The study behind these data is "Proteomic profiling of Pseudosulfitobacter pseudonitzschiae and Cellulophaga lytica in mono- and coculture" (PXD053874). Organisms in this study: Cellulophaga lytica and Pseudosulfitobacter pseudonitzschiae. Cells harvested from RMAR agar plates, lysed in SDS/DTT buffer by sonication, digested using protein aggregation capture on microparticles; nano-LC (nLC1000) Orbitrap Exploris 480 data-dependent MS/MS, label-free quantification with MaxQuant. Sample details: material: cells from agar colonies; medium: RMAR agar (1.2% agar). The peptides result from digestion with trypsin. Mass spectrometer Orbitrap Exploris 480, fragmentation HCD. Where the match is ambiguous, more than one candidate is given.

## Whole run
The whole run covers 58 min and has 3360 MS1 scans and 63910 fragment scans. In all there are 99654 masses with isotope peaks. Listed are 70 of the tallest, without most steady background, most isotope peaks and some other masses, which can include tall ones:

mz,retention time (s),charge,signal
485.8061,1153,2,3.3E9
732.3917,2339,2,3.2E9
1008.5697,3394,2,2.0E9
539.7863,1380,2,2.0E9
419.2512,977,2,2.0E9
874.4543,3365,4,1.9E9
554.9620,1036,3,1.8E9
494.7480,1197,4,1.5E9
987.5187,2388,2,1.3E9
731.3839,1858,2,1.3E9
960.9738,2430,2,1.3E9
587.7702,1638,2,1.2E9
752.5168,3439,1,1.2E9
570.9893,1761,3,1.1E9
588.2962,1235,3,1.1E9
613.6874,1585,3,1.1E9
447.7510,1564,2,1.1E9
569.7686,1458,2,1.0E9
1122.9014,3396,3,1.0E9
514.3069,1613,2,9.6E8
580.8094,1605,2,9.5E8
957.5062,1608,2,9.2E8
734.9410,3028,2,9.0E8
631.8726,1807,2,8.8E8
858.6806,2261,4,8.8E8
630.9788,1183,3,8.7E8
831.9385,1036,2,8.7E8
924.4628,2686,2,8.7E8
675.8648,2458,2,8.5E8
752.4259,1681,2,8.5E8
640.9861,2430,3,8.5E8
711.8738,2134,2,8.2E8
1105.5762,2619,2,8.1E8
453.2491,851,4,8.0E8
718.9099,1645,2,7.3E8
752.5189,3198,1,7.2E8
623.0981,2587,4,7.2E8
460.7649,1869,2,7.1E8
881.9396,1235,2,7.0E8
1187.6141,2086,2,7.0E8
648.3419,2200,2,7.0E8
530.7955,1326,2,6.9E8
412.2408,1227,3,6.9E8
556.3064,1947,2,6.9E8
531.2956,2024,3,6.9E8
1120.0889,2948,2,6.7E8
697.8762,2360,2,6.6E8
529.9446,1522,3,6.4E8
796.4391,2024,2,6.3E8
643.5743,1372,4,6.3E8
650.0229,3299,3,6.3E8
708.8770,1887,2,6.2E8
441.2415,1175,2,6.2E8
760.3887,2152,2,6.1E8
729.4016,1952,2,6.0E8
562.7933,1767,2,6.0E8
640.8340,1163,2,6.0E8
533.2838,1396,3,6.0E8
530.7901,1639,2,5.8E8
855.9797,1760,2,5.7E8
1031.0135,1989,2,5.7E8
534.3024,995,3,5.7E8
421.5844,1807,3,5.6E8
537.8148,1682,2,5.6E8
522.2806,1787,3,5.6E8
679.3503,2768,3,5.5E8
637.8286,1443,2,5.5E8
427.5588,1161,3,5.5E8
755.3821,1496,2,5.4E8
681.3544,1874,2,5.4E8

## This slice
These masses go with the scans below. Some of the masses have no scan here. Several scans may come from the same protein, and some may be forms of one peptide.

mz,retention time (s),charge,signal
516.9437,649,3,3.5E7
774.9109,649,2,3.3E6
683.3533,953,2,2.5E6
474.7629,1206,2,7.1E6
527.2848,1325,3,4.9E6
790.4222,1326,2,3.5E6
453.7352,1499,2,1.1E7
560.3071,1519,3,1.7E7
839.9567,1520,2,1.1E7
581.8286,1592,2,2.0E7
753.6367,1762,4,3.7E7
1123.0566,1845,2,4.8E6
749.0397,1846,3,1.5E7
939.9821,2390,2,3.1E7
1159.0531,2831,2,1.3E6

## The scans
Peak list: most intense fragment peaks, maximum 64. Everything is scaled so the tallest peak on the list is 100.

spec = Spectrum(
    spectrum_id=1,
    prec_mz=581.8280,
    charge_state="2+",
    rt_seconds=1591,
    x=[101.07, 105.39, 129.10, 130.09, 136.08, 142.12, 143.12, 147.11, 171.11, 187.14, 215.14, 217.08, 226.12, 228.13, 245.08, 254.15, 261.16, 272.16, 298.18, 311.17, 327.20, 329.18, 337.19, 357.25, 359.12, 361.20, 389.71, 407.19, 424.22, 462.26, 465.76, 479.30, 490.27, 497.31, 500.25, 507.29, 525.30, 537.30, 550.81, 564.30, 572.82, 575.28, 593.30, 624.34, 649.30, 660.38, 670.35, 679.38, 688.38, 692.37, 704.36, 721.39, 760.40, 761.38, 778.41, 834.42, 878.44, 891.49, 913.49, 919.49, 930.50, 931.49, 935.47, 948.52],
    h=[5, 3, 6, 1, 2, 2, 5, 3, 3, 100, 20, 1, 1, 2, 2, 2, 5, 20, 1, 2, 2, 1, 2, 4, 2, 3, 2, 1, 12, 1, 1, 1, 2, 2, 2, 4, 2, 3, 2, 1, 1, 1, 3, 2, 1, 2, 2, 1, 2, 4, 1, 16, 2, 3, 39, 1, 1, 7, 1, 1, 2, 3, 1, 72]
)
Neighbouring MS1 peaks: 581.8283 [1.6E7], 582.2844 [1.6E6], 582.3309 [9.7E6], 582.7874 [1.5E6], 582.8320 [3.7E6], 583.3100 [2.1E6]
Candidates, best first:
* TIGLGPSIYNK (prob. 99%)
From: DUF2853 domain-containing protein (Celly_2687, F0RAE1)
Ions assigned: 129.10 y1-H2O; 130.09 y1-NH3; 136.08 immonium Y; 143.12 internal IG-CO; 147.11 y1; 171.11 internal IG; 187.14 a2; 215.14 b2; 228.13 internal GLG; 254.15 b3-H2O; 261.16 y2; 272.16 b3; 298.18 internal PSI; 361.20 y6++; 389.71 y7++; 407.19 y3-NH3; 424.22 y3; 465.76 y9-H2O++; 537.30 y4; 572.82 precursor-H2O++; 575.28 internal PSIYN; 624.34 y5; 704.36 y6-NH3; 721.39 y6; 760.40 y7-H2O; 761.38 y7-NH3; 778.41 y7; 891.49 y8; 930.50 y9-H2O; 931.49 y9-NH3; 948.52 y9

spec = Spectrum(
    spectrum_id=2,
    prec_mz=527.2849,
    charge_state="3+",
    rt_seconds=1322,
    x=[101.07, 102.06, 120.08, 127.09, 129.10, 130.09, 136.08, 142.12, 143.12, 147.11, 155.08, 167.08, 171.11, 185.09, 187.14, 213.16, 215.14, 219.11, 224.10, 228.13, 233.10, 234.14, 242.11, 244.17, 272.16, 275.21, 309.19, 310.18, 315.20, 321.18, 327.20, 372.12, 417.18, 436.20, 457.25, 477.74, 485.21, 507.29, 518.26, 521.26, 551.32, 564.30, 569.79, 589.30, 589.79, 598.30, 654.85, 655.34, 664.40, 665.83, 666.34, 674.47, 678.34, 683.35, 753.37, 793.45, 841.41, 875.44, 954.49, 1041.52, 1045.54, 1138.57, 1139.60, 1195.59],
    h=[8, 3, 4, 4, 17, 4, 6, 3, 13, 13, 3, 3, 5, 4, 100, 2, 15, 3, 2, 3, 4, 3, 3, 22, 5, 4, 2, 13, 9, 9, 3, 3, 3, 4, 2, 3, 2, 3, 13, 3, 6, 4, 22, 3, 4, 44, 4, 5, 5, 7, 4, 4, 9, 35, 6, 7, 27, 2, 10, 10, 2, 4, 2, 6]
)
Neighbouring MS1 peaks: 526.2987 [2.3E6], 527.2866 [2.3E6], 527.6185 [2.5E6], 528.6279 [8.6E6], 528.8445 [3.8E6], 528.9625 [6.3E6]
Against scan 1, this peptide measures about 417.19 Da heavier. The peaks in common include scan 1's b2, b3 and y1. Shifted by that mass: scan 1's y2 to 678.34 (y6 here), y3 to 841.41 (y7 here), y4 to 954.49 (y8 here), y5 to 1041.52 (y9 here), y6 to 1138.57 (y10 here).
Candidates, best first:
* TIGLGPSIYNKDSSK (prob. 99%)
From: DUF2853 domain-containing protein (Celly_2687, F0RAE1)
Ions assigned: 127.09 internal GP-CO; 129.10 y1-H2O; 130.09 y1-NH3; 136.08 immonium Y; 143.12 internal IG-CO; 147.11 y1; 155.08 internal GP; 167.08 internal PS-H2O; 171.11 internal IG; 185.09 internal PS; 187.14 a2; 215.14 b2; 224.10 internal GPS-H2O; 228.13 internal GLG; 234.14 y2; 242.11 internal GPS; 244.17 a3; 272.16 b3; 321.18 y3; 436.20 y4; 477.74 y8++; 521.26 y9++; 564.30 y5; 569.79 y10++; 589.30 y11-H2O++; 589.79 y11-NH3++; 598.30 y11++; 654.85 y12++; 678.34 y6; 683.35 y13++; 841.41 y7; 954.49 y8; 1041.52 y9; 1138.57 y10; 1195.59 y11

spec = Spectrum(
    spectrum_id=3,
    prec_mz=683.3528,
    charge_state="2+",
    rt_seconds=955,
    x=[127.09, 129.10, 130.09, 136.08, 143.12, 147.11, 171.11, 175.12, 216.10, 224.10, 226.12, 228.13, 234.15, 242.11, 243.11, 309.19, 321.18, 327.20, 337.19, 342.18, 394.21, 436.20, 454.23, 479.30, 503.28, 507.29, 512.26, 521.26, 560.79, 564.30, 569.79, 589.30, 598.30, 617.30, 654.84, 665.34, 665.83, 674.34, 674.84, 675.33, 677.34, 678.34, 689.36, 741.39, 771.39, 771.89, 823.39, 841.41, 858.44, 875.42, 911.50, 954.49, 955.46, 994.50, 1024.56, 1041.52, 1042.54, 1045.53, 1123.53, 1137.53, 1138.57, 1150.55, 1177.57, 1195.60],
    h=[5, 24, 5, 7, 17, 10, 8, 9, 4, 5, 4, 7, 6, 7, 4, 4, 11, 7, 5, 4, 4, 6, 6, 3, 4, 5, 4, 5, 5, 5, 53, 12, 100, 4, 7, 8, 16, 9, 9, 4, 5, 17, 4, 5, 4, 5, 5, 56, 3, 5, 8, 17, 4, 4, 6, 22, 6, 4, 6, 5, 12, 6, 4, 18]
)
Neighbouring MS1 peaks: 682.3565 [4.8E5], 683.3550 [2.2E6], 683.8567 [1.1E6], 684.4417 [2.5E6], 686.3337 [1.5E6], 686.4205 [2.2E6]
Against scan 2, this peptide measures about 214.14 Da lighter. The peaks in common include that scan's y8, y9, y9++, y10, y10++, y11, y11++ and y12++.
Candidates, best first:
* GLGPSIYNKDSSK (prob. 99%)
From: DUF2853 domain-containing protein (Celly_2687, F0RAE1)
Ions assigned: 129.10 y1-H2O; 130.09 y1-NH3; 136.08 immonium Y; 143.12 a2; 147.11 y1; 171.11 b2; 224.10 internal GPS-H2O; 228.13 b3; 234.15 y2; 242.11 internal GPS; 321.18 y3; 394.21 b5-H2O; 436.20 y4; 507.29 b6-H2O; 512.26 y9-H2O++; 521.26 y9++; 560.79 y10-H2O++; 564.30 y5; 569.79 y10++; 589.30 y11-H2O++; 598.30 y11++; 654.84 y12++; 674.34 precursor-H2O++; 674.84 precursor-NH3++; 678.34 y6; 823.39 y7-H2O; 841.41 y7; 954.49 y8; 1041.52 y9; 1045.53 b10; 1138.57 y10; 1177.57 y11-H2O; 1195.60 y11

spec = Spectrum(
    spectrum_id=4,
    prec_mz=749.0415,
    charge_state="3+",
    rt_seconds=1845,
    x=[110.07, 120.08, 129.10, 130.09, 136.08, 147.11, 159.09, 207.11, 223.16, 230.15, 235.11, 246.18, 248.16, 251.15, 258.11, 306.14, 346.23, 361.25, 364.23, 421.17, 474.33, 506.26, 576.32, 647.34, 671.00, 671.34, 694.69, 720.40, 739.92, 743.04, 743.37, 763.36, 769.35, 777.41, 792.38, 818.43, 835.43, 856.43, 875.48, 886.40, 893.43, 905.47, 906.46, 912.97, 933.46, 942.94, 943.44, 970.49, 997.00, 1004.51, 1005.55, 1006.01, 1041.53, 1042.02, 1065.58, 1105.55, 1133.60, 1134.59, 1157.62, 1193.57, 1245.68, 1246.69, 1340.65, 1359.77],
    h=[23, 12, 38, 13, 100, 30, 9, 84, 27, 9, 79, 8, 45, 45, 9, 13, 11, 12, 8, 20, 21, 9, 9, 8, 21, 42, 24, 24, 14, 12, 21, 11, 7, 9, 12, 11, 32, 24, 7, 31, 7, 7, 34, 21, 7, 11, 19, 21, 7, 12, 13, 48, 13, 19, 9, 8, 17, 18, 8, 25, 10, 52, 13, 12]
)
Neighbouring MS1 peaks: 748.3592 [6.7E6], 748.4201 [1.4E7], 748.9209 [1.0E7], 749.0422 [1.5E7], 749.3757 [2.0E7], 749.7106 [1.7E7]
Candidates, best first:
* YAADLKDKFGETADMDLLTK (prob. 99%)
From: DUF2853 domain-containing protein (Celly_2687, F0RAE1)
Ions assigned: 120.08 immonium F; 129.10 y1-H2O; 130.09 y1-NH3; 136.08 immonium Y; 147.11 y1; 207.11 a2; 230.15 y2-H2O; 235.11 b2; 248.16 y2; 258.11 internal AAD; 306.14 b3; 361.25 y3; 421.17 b4; 474.33 y4; 671.00 y18+++; 671.34 y18+++ isotope; 694.69 y19+++; 720.40 y6; 743.04 precursor-H2O+++; 743.37 precursor-NH3+++; 763.36 b14++; 792.38 y14++; 835.43 y7; 856.43 y15++; 886.40 b16++; 905.47 b8; 906.46 y8; 912.97 y16++; 942.94 b17++; 943.44 b17++ isotope; 970.49 y17++; 997.00 y18-H2O++; 1006.01 y18++; 1041.53 y19++; 1193.57 y11; 1340.65 y12

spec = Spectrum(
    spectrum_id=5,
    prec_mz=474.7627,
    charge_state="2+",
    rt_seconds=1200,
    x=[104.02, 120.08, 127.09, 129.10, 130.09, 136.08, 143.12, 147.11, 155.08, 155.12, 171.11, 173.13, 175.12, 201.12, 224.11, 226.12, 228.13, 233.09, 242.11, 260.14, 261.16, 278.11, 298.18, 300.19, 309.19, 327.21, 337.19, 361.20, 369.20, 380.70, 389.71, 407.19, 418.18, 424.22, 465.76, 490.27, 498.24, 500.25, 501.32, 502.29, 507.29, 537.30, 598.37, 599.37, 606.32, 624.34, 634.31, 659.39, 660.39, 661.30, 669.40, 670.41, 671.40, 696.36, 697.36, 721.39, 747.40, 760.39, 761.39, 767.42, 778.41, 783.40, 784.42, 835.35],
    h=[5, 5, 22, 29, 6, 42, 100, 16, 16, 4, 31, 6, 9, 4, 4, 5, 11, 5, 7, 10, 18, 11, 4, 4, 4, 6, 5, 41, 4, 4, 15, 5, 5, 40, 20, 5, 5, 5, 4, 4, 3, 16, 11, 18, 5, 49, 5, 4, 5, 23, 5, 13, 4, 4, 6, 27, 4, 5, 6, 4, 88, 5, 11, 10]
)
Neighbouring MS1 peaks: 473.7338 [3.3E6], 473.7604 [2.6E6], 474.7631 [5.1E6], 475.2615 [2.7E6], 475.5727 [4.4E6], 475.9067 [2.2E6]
Compared with scan 1, the neutral mass is about 214.13 Da lighter. Shared peaks include scan 1's y2, y3, y4, y5, y6, y6++, y7 and y7++.
Candidates, best first:
* GLGPSIYNK (prob. 99%)
From: DUF2853 domain-containing protein (Celly_2687, F0RAE1)
Ions assigned: 127.09 internal GP-CO; 129.10 y1-H2O; 130.09 y1-NH3; 136.08 immonium Y; 143.12 a2; 147.11 y1; 155.08 internal GP; 171.11 b2; 173.13 internal SI-CO; 201.12 internal SI; 228.13 b3; 242.11 internal GPS; 261.16 y2; 278.11 internal YN; 298.18 internal PSI; 361.20 y6++; 380.70 y7-H2O++; 389.71 y7++; 407.19 y3-NH3; 424.22 y3; 465.76 precursor-H2O++; 507.29 b6-H2O; 537.30 y4; 606.32 y5-H2O; 624.34 y5; 721.39 y6; 760.39 y7-H2O; 761.39 y7-NH3; 778.41 y7

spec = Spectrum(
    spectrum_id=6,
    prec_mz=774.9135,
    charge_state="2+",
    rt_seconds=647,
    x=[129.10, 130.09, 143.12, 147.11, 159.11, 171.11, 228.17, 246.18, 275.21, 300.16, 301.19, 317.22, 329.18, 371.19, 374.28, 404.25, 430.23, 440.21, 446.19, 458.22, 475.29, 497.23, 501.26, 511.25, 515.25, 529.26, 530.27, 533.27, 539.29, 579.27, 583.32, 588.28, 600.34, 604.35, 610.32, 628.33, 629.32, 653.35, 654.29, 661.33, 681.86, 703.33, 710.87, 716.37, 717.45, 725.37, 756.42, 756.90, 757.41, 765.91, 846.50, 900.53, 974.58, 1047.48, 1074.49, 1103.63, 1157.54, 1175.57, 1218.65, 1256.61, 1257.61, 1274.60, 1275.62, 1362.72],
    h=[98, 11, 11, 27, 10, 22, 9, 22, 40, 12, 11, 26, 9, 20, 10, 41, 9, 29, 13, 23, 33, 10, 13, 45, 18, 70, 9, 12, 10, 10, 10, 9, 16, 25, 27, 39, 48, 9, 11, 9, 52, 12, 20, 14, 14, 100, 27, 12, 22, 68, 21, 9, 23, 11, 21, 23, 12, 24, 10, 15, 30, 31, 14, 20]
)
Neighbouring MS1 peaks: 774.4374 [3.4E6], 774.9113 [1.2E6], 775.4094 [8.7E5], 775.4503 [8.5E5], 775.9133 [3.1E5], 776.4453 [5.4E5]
Candidates, best first:
* VSGSDEKELETVKK (prob. 99%)
From: DUF2853 domain-containing protein (Celly_2687, F0RAE1)
Ions assigned: 129.10 y1-H2O; 130.09 y1-NH3; 147.11 y1; 159.11 a2; 228.17 internal VK; 275.21 y2; 374.28 y3; 446.19 b5; 579.27 b11-H2O++; 588.28 b11++; 653.35 y11++; 681.86 y12++; 703.33 b7; 716.37 y13-H2O++; 717.45 y6; 725.37 y13++; 765.91 precursor-H2O++; 846.50 y7; 974.58 y8; 1074.49 b10; 1103.63 y9; 1157.54 b11-H2O; 1218.65 y10; 1256.61 b12-H2O; 1257.61 b12-NH3; 1274.60 b12; 1362.72 y12

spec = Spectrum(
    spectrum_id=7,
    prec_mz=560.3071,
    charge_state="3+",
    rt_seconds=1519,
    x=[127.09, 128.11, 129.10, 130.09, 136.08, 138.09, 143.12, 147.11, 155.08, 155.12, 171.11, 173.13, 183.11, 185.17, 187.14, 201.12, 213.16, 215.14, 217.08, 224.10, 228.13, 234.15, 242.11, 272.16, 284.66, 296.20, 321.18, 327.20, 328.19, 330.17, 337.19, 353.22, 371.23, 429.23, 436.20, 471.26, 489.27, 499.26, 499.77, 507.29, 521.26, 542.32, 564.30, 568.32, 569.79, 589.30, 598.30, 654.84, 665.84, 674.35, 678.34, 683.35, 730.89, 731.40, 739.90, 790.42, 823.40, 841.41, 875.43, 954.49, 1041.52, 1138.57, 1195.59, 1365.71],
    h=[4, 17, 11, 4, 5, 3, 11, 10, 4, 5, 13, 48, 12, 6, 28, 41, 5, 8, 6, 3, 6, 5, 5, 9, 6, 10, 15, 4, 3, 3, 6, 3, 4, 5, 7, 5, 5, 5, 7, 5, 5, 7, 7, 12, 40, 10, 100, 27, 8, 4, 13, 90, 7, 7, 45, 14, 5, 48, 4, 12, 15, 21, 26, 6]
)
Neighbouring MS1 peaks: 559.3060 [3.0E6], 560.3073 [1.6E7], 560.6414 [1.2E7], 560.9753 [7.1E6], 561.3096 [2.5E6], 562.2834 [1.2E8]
Compared with scan 2, the neutral mass is about 99.07 Da heavier. The peaks in common include scan 2's y9, y9++, y10, y10++, y11, y11++, y12++ and y13++. Shifted by that mass: scan 2's b3 to 371.23 (b4 here).
Candidates, best first:
* VTIGLGPSIYNKDSSK (prob. 99%)
From: DUF2853 domain-containing protein (Celly_2687, F0RAE1)
Ions assigned: 127.09 internal GP-CO; 129.10 y1-H2O; 130.09 y1-NH3; 136.08 immonium Y; 143.12 internal IG-CO; 147.11 y1; 155.08 internal GP; 171.11 internal IG; 173.13 a2; 183.11 b2-H2O; 187.14 internal TI-CO; 201.12 b2; 215.14 internal TI; 224.10 internal GPS-H2O; 228.13 internal GLG; 234.15 y2; 242.11 internal GPS; 272.16 internal TIG; 296.20 b3-H2O; 321.18 y3; 353.22 b4-H2O; 371.23 b4; 436.20 y4; 521.26 y9++; 564.30 y5; 569.79 y10++; 589.30 y11-H2O++; 598.30 y11++; 654.84 y12++; 674.35 y13-H2O++; 678.34 y6; 683.35 y13++; 730.89 y14-H2O++; 739.90 y14++; 790.42 y15++; 823.40 y7-H2O; 841.41 y7; 954.49 y8; 1041.52 y9; 1138.57 y10; 1195.59 y11

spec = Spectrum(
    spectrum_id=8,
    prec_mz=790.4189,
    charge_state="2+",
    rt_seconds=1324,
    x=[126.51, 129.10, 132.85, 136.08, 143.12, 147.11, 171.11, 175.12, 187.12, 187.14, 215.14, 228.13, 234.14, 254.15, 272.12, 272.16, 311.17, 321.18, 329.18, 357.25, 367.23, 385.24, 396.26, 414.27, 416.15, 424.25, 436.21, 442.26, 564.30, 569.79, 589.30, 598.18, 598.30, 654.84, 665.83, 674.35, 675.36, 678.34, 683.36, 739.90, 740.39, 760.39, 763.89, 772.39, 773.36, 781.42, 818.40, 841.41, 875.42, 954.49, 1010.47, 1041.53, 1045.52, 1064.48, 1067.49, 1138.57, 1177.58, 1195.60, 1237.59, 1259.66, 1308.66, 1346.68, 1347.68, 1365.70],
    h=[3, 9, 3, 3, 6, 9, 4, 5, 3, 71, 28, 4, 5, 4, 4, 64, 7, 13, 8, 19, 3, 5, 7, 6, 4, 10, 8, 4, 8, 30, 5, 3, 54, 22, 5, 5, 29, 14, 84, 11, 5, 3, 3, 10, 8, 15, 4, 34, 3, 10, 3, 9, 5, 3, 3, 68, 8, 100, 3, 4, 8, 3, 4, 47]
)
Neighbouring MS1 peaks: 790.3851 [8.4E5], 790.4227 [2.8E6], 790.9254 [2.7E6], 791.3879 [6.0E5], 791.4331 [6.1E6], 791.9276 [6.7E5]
The same neutral mass as scan 2, in a different charge state and at about the same time. The peaks in common include that scan's y8, y9, y10, y10++, y11, y11++, y12++ and y13++.
Candidates, best first:
* TIGLGPSIYNKDSSK (prob. 99%)
From: DUF2853 domain-containing protein (Celly_2687, F0RAE1)
Ions assigned: 129.10 y1-H2O; 136.08 immonium Y; 143.12 internal IG-CO; 147.11 y1; 171.11 internal IG; 187.14 a2; 215.14 b2; 228.13 internal GLG; 234.14 y2; 254.15 b3-H2O; 272.16 b3; 321.18 y3; 357.25 a4; 367.23 b4-H2O; 385.24 b4; 414.27 a5; 424.25 b5-H2O; 436.21 y4; 442.26 b5; 564.30 y5; 569.79 y10++; 589.30 y11-H2O++; 598.30 y11++; 654.84 y12++; 674.35 y13-H2O++; 678.34 y6; 683.36 y13++; 739.90 y14++; 781.42 precursor-H2O++; 841.41 y7; 954.49 y8; 1041.53 y9; 1138.57 y10; 1177.58 y11-H2O; 1195.60 y11; 1259.66 b12; 1308.66 y12; 1346.68 b13; 1347.68 y13-H2O; 1365.70 y13

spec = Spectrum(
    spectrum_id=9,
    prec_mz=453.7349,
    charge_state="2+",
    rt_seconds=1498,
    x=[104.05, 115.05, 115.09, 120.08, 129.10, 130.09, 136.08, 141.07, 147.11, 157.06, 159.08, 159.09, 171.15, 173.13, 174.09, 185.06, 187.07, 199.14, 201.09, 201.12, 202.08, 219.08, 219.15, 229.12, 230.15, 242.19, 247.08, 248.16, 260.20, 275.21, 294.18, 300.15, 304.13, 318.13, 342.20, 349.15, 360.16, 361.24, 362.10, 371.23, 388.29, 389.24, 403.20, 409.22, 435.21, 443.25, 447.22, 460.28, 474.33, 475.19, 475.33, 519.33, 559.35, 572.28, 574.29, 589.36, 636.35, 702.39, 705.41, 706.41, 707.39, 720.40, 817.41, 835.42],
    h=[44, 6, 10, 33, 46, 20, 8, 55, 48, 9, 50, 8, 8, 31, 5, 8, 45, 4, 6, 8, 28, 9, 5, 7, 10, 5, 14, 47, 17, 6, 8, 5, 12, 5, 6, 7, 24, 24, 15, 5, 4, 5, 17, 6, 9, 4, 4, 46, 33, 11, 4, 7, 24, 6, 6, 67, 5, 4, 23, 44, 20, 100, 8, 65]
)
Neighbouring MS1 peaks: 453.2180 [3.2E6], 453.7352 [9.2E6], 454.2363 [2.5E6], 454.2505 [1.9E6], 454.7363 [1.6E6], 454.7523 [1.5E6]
Relative to scan 4, this peptide measures about 1338.65 Da lighter. The peaks in common include scan 4's y1, y2, y3, y4, y6 and y7.
Candidates, best first:
* ADMDLLTK (prob. 99%)
From: DUF2853 domain-containing protein (Celly_2687, F0RAE1)
Ions assigned: 104.05 immonium M; 129.10 y1-H2O; 130.09 y1-NH3; 147.11 y1; 159.08 a2; 187.07 b2; 201.12 internal DL-CO; 219.08 internal DM-CO; 229.12 internal DL; 230.15 y2-H2O; 247.08 internal DM; 248.16 y2; 342.20 internal DLL; 360.16 internal MDL; 361.24 y3; 362.10 internal DMD; 474.33 y4; 475.19 internal DMDL; 589.36 y5; 702.39 y6-H2O; 720.40 y6; 817.41 y7-H2O; 835.42 y7

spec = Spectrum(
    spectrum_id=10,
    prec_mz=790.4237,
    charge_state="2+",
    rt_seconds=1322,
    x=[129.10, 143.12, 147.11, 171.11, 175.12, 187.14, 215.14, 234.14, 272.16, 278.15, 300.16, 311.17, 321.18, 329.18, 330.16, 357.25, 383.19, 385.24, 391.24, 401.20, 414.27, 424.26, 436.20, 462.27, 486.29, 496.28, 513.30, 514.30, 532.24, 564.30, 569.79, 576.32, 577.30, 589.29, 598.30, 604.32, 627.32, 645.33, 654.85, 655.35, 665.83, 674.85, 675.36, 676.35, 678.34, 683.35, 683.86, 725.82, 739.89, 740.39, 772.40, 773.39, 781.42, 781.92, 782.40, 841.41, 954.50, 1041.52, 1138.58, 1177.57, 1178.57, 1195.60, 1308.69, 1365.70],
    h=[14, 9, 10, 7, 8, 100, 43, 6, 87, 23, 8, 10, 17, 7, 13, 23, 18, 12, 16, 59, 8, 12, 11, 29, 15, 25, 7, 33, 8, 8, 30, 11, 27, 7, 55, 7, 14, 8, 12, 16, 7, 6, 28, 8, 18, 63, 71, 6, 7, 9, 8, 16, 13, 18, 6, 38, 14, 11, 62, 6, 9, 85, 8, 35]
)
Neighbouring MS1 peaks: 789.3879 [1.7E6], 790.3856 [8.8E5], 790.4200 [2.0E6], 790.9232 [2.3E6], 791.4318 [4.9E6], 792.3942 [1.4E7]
The same neutral mass as scan 2, in a different charge state and at about the same time. The peaks in common include scan 2's y8, y9, y10, y10++, y11, y11++, y12++ and y13++.
Candidates, best first:
* TIGLGPSIYNKDSSK (prob. 99%)
From: DUF2853 domain-containing protein (Celly_2687, F0RAE1)
Ions assigned: 129.10 y1-H2O; 143.12 internal IG-CO; 147.11 y1; 171.11 internal IG; 187.14 a2; 215.14 b2; 234.14 y2; 272.16 b3; 321.18 y3; 357.25 a4; 385.24 b4; 424.26 b5-H2O; 436.20 y4; 564.30 y5; 569.79 y10++; 589.29 y11-H2O++; 598.30 y11++; 654.85 y12++; 655.35 y12++ isotope; 674.85 y13-NH3++; 678.34 y6; 683.35 y13++; 683.86 y13++ isotope; 739.89 y14++; 740.39 y14++ isotope; 781.42 precursor-H2O++; 781.92 precursor-NH3++; 841.41 y7; 954.50 y8; 1041.52 y9; 1138.58 y10; 1177.57 y11-H2O; 1178.57 y11-NH3; 1195.60 y11; 1308.69 y12; 1365.70 y13

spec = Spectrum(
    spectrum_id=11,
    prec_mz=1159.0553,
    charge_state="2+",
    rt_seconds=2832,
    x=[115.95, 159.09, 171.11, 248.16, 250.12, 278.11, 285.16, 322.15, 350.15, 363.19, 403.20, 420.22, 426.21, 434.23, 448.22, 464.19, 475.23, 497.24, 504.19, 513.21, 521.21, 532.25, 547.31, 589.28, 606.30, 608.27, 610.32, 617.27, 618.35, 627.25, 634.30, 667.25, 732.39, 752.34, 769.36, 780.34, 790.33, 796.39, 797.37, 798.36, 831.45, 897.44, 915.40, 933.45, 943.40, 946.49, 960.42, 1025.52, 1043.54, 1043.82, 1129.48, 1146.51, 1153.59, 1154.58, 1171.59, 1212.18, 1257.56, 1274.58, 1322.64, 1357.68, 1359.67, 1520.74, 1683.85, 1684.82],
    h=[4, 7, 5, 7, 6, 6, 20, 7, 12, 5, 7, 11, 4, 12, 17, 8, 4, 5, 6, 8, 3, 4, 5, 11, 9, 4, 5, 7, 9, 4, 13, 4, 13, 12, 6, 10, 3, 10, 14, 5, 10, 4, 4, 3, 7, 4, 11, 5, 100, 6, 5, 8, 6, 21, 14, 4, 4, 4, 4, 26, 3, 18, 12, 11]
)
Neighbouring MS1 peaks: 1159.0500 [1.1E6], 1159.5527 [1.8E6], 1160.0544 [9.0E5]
Candidates, best first: no reliable match

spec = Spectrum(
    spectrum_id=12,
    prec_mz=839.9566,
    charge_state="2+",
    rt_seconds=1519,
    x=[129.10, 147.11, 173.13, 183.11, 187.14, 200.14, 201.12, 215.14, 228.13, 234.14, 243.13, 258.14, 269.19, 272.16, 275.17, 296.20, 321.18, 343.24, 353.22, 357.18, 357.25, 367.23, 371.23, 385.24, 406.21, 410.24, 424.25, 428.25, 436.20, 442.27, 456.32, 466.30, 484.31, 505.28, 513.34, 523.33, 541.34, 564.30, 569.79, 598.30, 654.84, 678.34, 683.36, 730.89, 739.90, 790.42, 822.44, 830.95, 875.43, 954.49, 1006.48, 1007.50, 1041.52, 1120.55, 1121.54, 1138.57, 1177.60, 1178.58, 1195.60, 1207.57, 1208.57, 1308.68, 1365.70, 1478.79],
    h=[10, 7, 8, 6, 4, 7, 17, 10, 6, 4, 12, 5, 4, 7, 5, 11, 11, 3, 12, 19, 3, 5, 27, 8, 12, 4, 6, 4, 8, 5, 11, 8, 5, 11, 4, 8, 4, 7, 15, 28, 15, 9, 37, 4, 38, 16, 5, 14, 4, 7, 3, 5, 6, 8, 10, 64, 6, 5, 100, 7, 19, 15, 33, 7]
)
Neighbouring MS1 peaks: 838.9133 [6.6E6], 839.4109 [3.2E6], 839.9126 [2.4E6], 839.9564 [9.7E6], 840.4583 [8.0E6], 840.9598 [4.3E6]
Same neutral mass as scan 7, in a different charge state and at about the same time. Recurring here: that scan's y10, y10++, y11, y11++, y12++, y13++, y14++ and y15++.
Candidates, best first:
* VTIGLGPSIYNKDSSK (prob. 99%)
From: DUF2853 domain-containing protein (Celly_2687, F0RAE1)
Ions assigned: 129.10 y1-H2O; 147.11 y1; 173.13 a2; 183.11 b2-H2O; 187.14 internal TI-CO; 201.12 b2; 215.14 internal TI; 228.13 internal GLG; 234.14 y2; 272.16 internal TIG; 296.20 b3-H2O; 321.18 y3; 343.24 a4; 353.22 b4-H2O; 371.23 b4; 385.24 internal TIGL; 436.20 y4; 456.32 a5; 466.30 b5-H2O; 484.31 b5; 513.34 a6; 523.33 b6-H2O; 541.34 b6; 564.30 y5; 569.79 y10++; 598.30 y11++; 654.84 y12++; 678.34 y6; 683.36 y13++; 730.89 y14-H2O++; 739.90 y14++; 790.42 y15++; 830.95 precursor-H2O++; 954.49 y8; 1041.52 y9; 1121.54 y10-NH3; 1138.57 y10; 1178.58 y11-NH3; 1195.60 y11; 1308.68 y12; 1365.70 y13; 1478.79 y14
Probable second peptide in the scan: IENLSNSDDAIVMQK, charge 2, m/z 838.91; its peaks: 243.13 b2; 275.17 y2; 357.18 b3; 406.21 y3; 505.28 y4; 1006.48 y9; 1207.57 y11

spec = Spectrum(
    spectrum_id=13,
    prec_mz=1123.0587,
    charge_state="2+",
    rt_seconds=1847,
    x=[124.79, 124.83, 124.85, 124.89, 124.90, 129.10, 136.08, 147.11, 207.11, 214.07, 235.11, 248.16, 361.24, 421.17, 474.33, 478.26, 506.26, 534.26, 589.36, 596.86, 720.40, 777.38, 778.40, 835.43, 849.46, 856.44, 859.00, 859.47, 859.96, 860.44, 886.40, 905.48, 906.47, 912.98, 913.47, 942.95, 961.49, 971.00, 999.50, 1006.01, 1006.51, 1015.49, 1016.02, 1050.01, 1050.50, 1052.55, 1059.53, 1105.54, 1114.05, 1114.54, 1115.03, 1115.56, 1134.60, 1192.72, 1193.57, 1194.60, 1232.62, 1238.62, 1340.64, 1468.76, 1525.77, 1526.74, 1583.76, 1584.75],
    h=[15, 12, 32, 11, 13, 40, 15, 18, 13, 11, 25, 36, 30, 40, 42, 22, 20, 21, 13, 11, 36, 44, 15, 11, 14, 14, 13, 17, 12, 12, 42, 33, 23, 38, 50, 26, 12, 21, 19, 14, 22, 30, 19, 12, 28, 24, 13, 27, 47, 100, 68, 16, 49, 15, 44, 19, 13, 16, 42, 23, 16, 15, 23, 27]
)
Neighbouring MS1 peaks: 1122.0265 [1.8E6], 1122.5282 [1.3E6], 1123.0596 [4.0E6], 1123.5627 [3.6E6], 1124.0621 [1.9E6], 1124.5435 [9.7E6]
Same neutral mass as scan 4, in a different charge state and at about the same time. Shared peaks include scan 4's y6, y7, y8, y11, y12, y15++, y16++ and y18++.
Candidates, best first:
* YAADLKDKFGETADMDLLTK (prob. 99%)
From: DUF2853 domain-containing protein (Celly_2687, F0RAE1)
Ions assigned: 129.10 y1-H2O; 136.08 immonium Y; 147.11 y1; 207.11 a2; 235.11 b2; 248.16 y2; 361.24 y3; 421.17 b4; 474.33 y4; 506.26 a5; 534.26 b5; 589.36 y5; 720.40 y6; 777.38 b7; 835.43 y7; 856.44 y15++; 886.40 b16++; 905.48 b8; 906.47 y8; 912.98 y16++; 913.47 y16++ isotope; 942.95 b17++; 961.49 y17-H2O++; 999.50 b18++; 1006.01 y18++; 1006.51 y18++ isotope; 1050.01 b19++; 1052.55 b9; 1114.05 precursor-H2O++; 1114.54 precursor-NH3++; 1193.57 y11; 1238.62 b11; 1340.64 y12; 1468.76 y13; 1583.76 y14

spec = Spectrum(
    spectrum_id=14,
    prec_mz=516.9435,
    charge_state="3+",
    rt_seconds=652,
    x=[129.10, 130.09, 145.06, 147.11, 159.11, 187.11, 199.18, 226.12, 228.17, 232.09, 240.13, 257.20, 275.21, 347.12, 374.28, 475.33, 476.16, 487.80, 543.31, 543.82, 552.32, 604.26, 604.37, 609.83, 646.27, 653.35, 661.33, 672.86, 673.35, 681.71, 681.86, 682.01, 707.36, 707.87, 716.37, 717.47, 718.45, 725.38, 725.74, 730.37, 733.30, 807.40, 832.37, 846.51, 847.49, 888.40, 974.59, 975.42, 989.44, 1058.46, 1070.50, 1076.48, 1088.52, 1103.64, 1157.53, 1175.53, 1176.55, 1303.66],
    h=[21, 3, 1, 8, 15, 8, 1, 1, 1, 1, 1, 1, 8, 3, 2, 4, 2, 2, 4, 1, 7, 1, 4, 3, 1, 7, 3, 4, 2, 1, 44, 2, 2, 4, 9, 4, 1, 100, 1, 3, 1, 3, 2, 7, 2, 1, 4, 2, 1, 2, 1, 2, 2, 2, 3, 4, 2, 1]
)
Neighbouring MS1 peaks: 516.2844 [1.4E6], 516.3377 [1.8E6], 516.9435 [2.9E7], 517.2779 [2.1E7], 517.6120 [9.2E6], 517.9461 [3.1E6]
Same neutral mass as scan 6, in a different charge state and at about the same time. Recurring here: that scan's y1, y2, y3, y8, y9, y11++, y12++ and y13++.
Candidates, best first:
* VSGSDEKELETVKK (prob. 99%)
From: DUF2853 domain-containing protein (Celly_2687, F0RAE1)
Ions assigned: 129.10 y1-H2O; 130.09 y1-NH3; 145.06 internal SG; 147.11 y1; 159.11 a2; 187.11 b2; 226.12 b3-H2O; 228.17 internal VK; 232.09 internal SGS; 257.20 y2-H2O; 275.21 y2; 347.12 internal SGSD; 374.28 y3; 475.33 y4; 487.80 y8++; 543.31 y9-H2O++; 552.32 y9++; 604.37 y5; 609.83 y10++; 653.35 y11++; 672.86 y12-H2O++; 673.35 y12-NH3++; 681.86 y12++; 716.37 y13-H2O++; 725.38 y13++; 832.37 b8; 974.59 y8; 1103.64 y9; 1157.53 b11-H2O; 1175.53 b11

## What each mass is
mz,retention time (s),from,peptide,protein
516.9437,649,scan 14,VSGSDEKELETVKK,DUF2853 domain-containing protein (F0RAE1)
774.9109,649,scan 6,VSGSDEKELETVKK,DUF2853 domain-containing protein (F0RAE1)
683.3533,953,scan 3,GLGPSIYNKDSSK,DUF2853 domain-containing protein (F0RAE1)
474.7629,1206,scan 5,GLGPSIYNK,DUF2853 domain-containing protein (F0RAE1)
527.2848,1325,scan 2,TIGLGPSIYNKDSSK,DUF2853 domain-containing protein (F0RAE1)
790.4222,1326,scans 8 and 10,TIGLGPSIYNKDSSK,DUF2853 domain-containing protein (F0RAE1)
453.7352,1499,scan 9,ADMDLLTK,DUF2853 domain-containing protein (F0RAE1)
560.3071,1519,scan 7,VTIGLGPSIYNKDSSK,DUF2853 domain-containing protein (F0RAE1)
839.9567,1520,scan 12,VTIGLGPSIYNKDSSK,DUF2853 domain-containing protein (F0RAE1)
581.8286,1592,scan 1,TIGLGPSIYNK,DUF2853 domain-containing protein (F0RAE1)
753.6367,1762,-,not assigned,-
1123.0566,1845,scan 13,YAADLKDKFGETADMDLLTK,DUF2853 domain-containing protein (F0RAE1)
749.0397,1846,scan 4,YAADLKDKFGETADMDLLTK,DUF2853 domain-containing protein (F0RAE1)
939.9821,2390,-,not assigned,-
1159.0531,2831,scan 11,not assigned,-

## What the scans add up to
- Scans 1, 2, 3, 4, 5, 6, 7, 8, 9, 10, 12, 13 and 14: 8 peptides of DUF2853 domain-containing protein (Celly_2687, F0RAE1). These scans cover residues 11-60 of its 114 residues.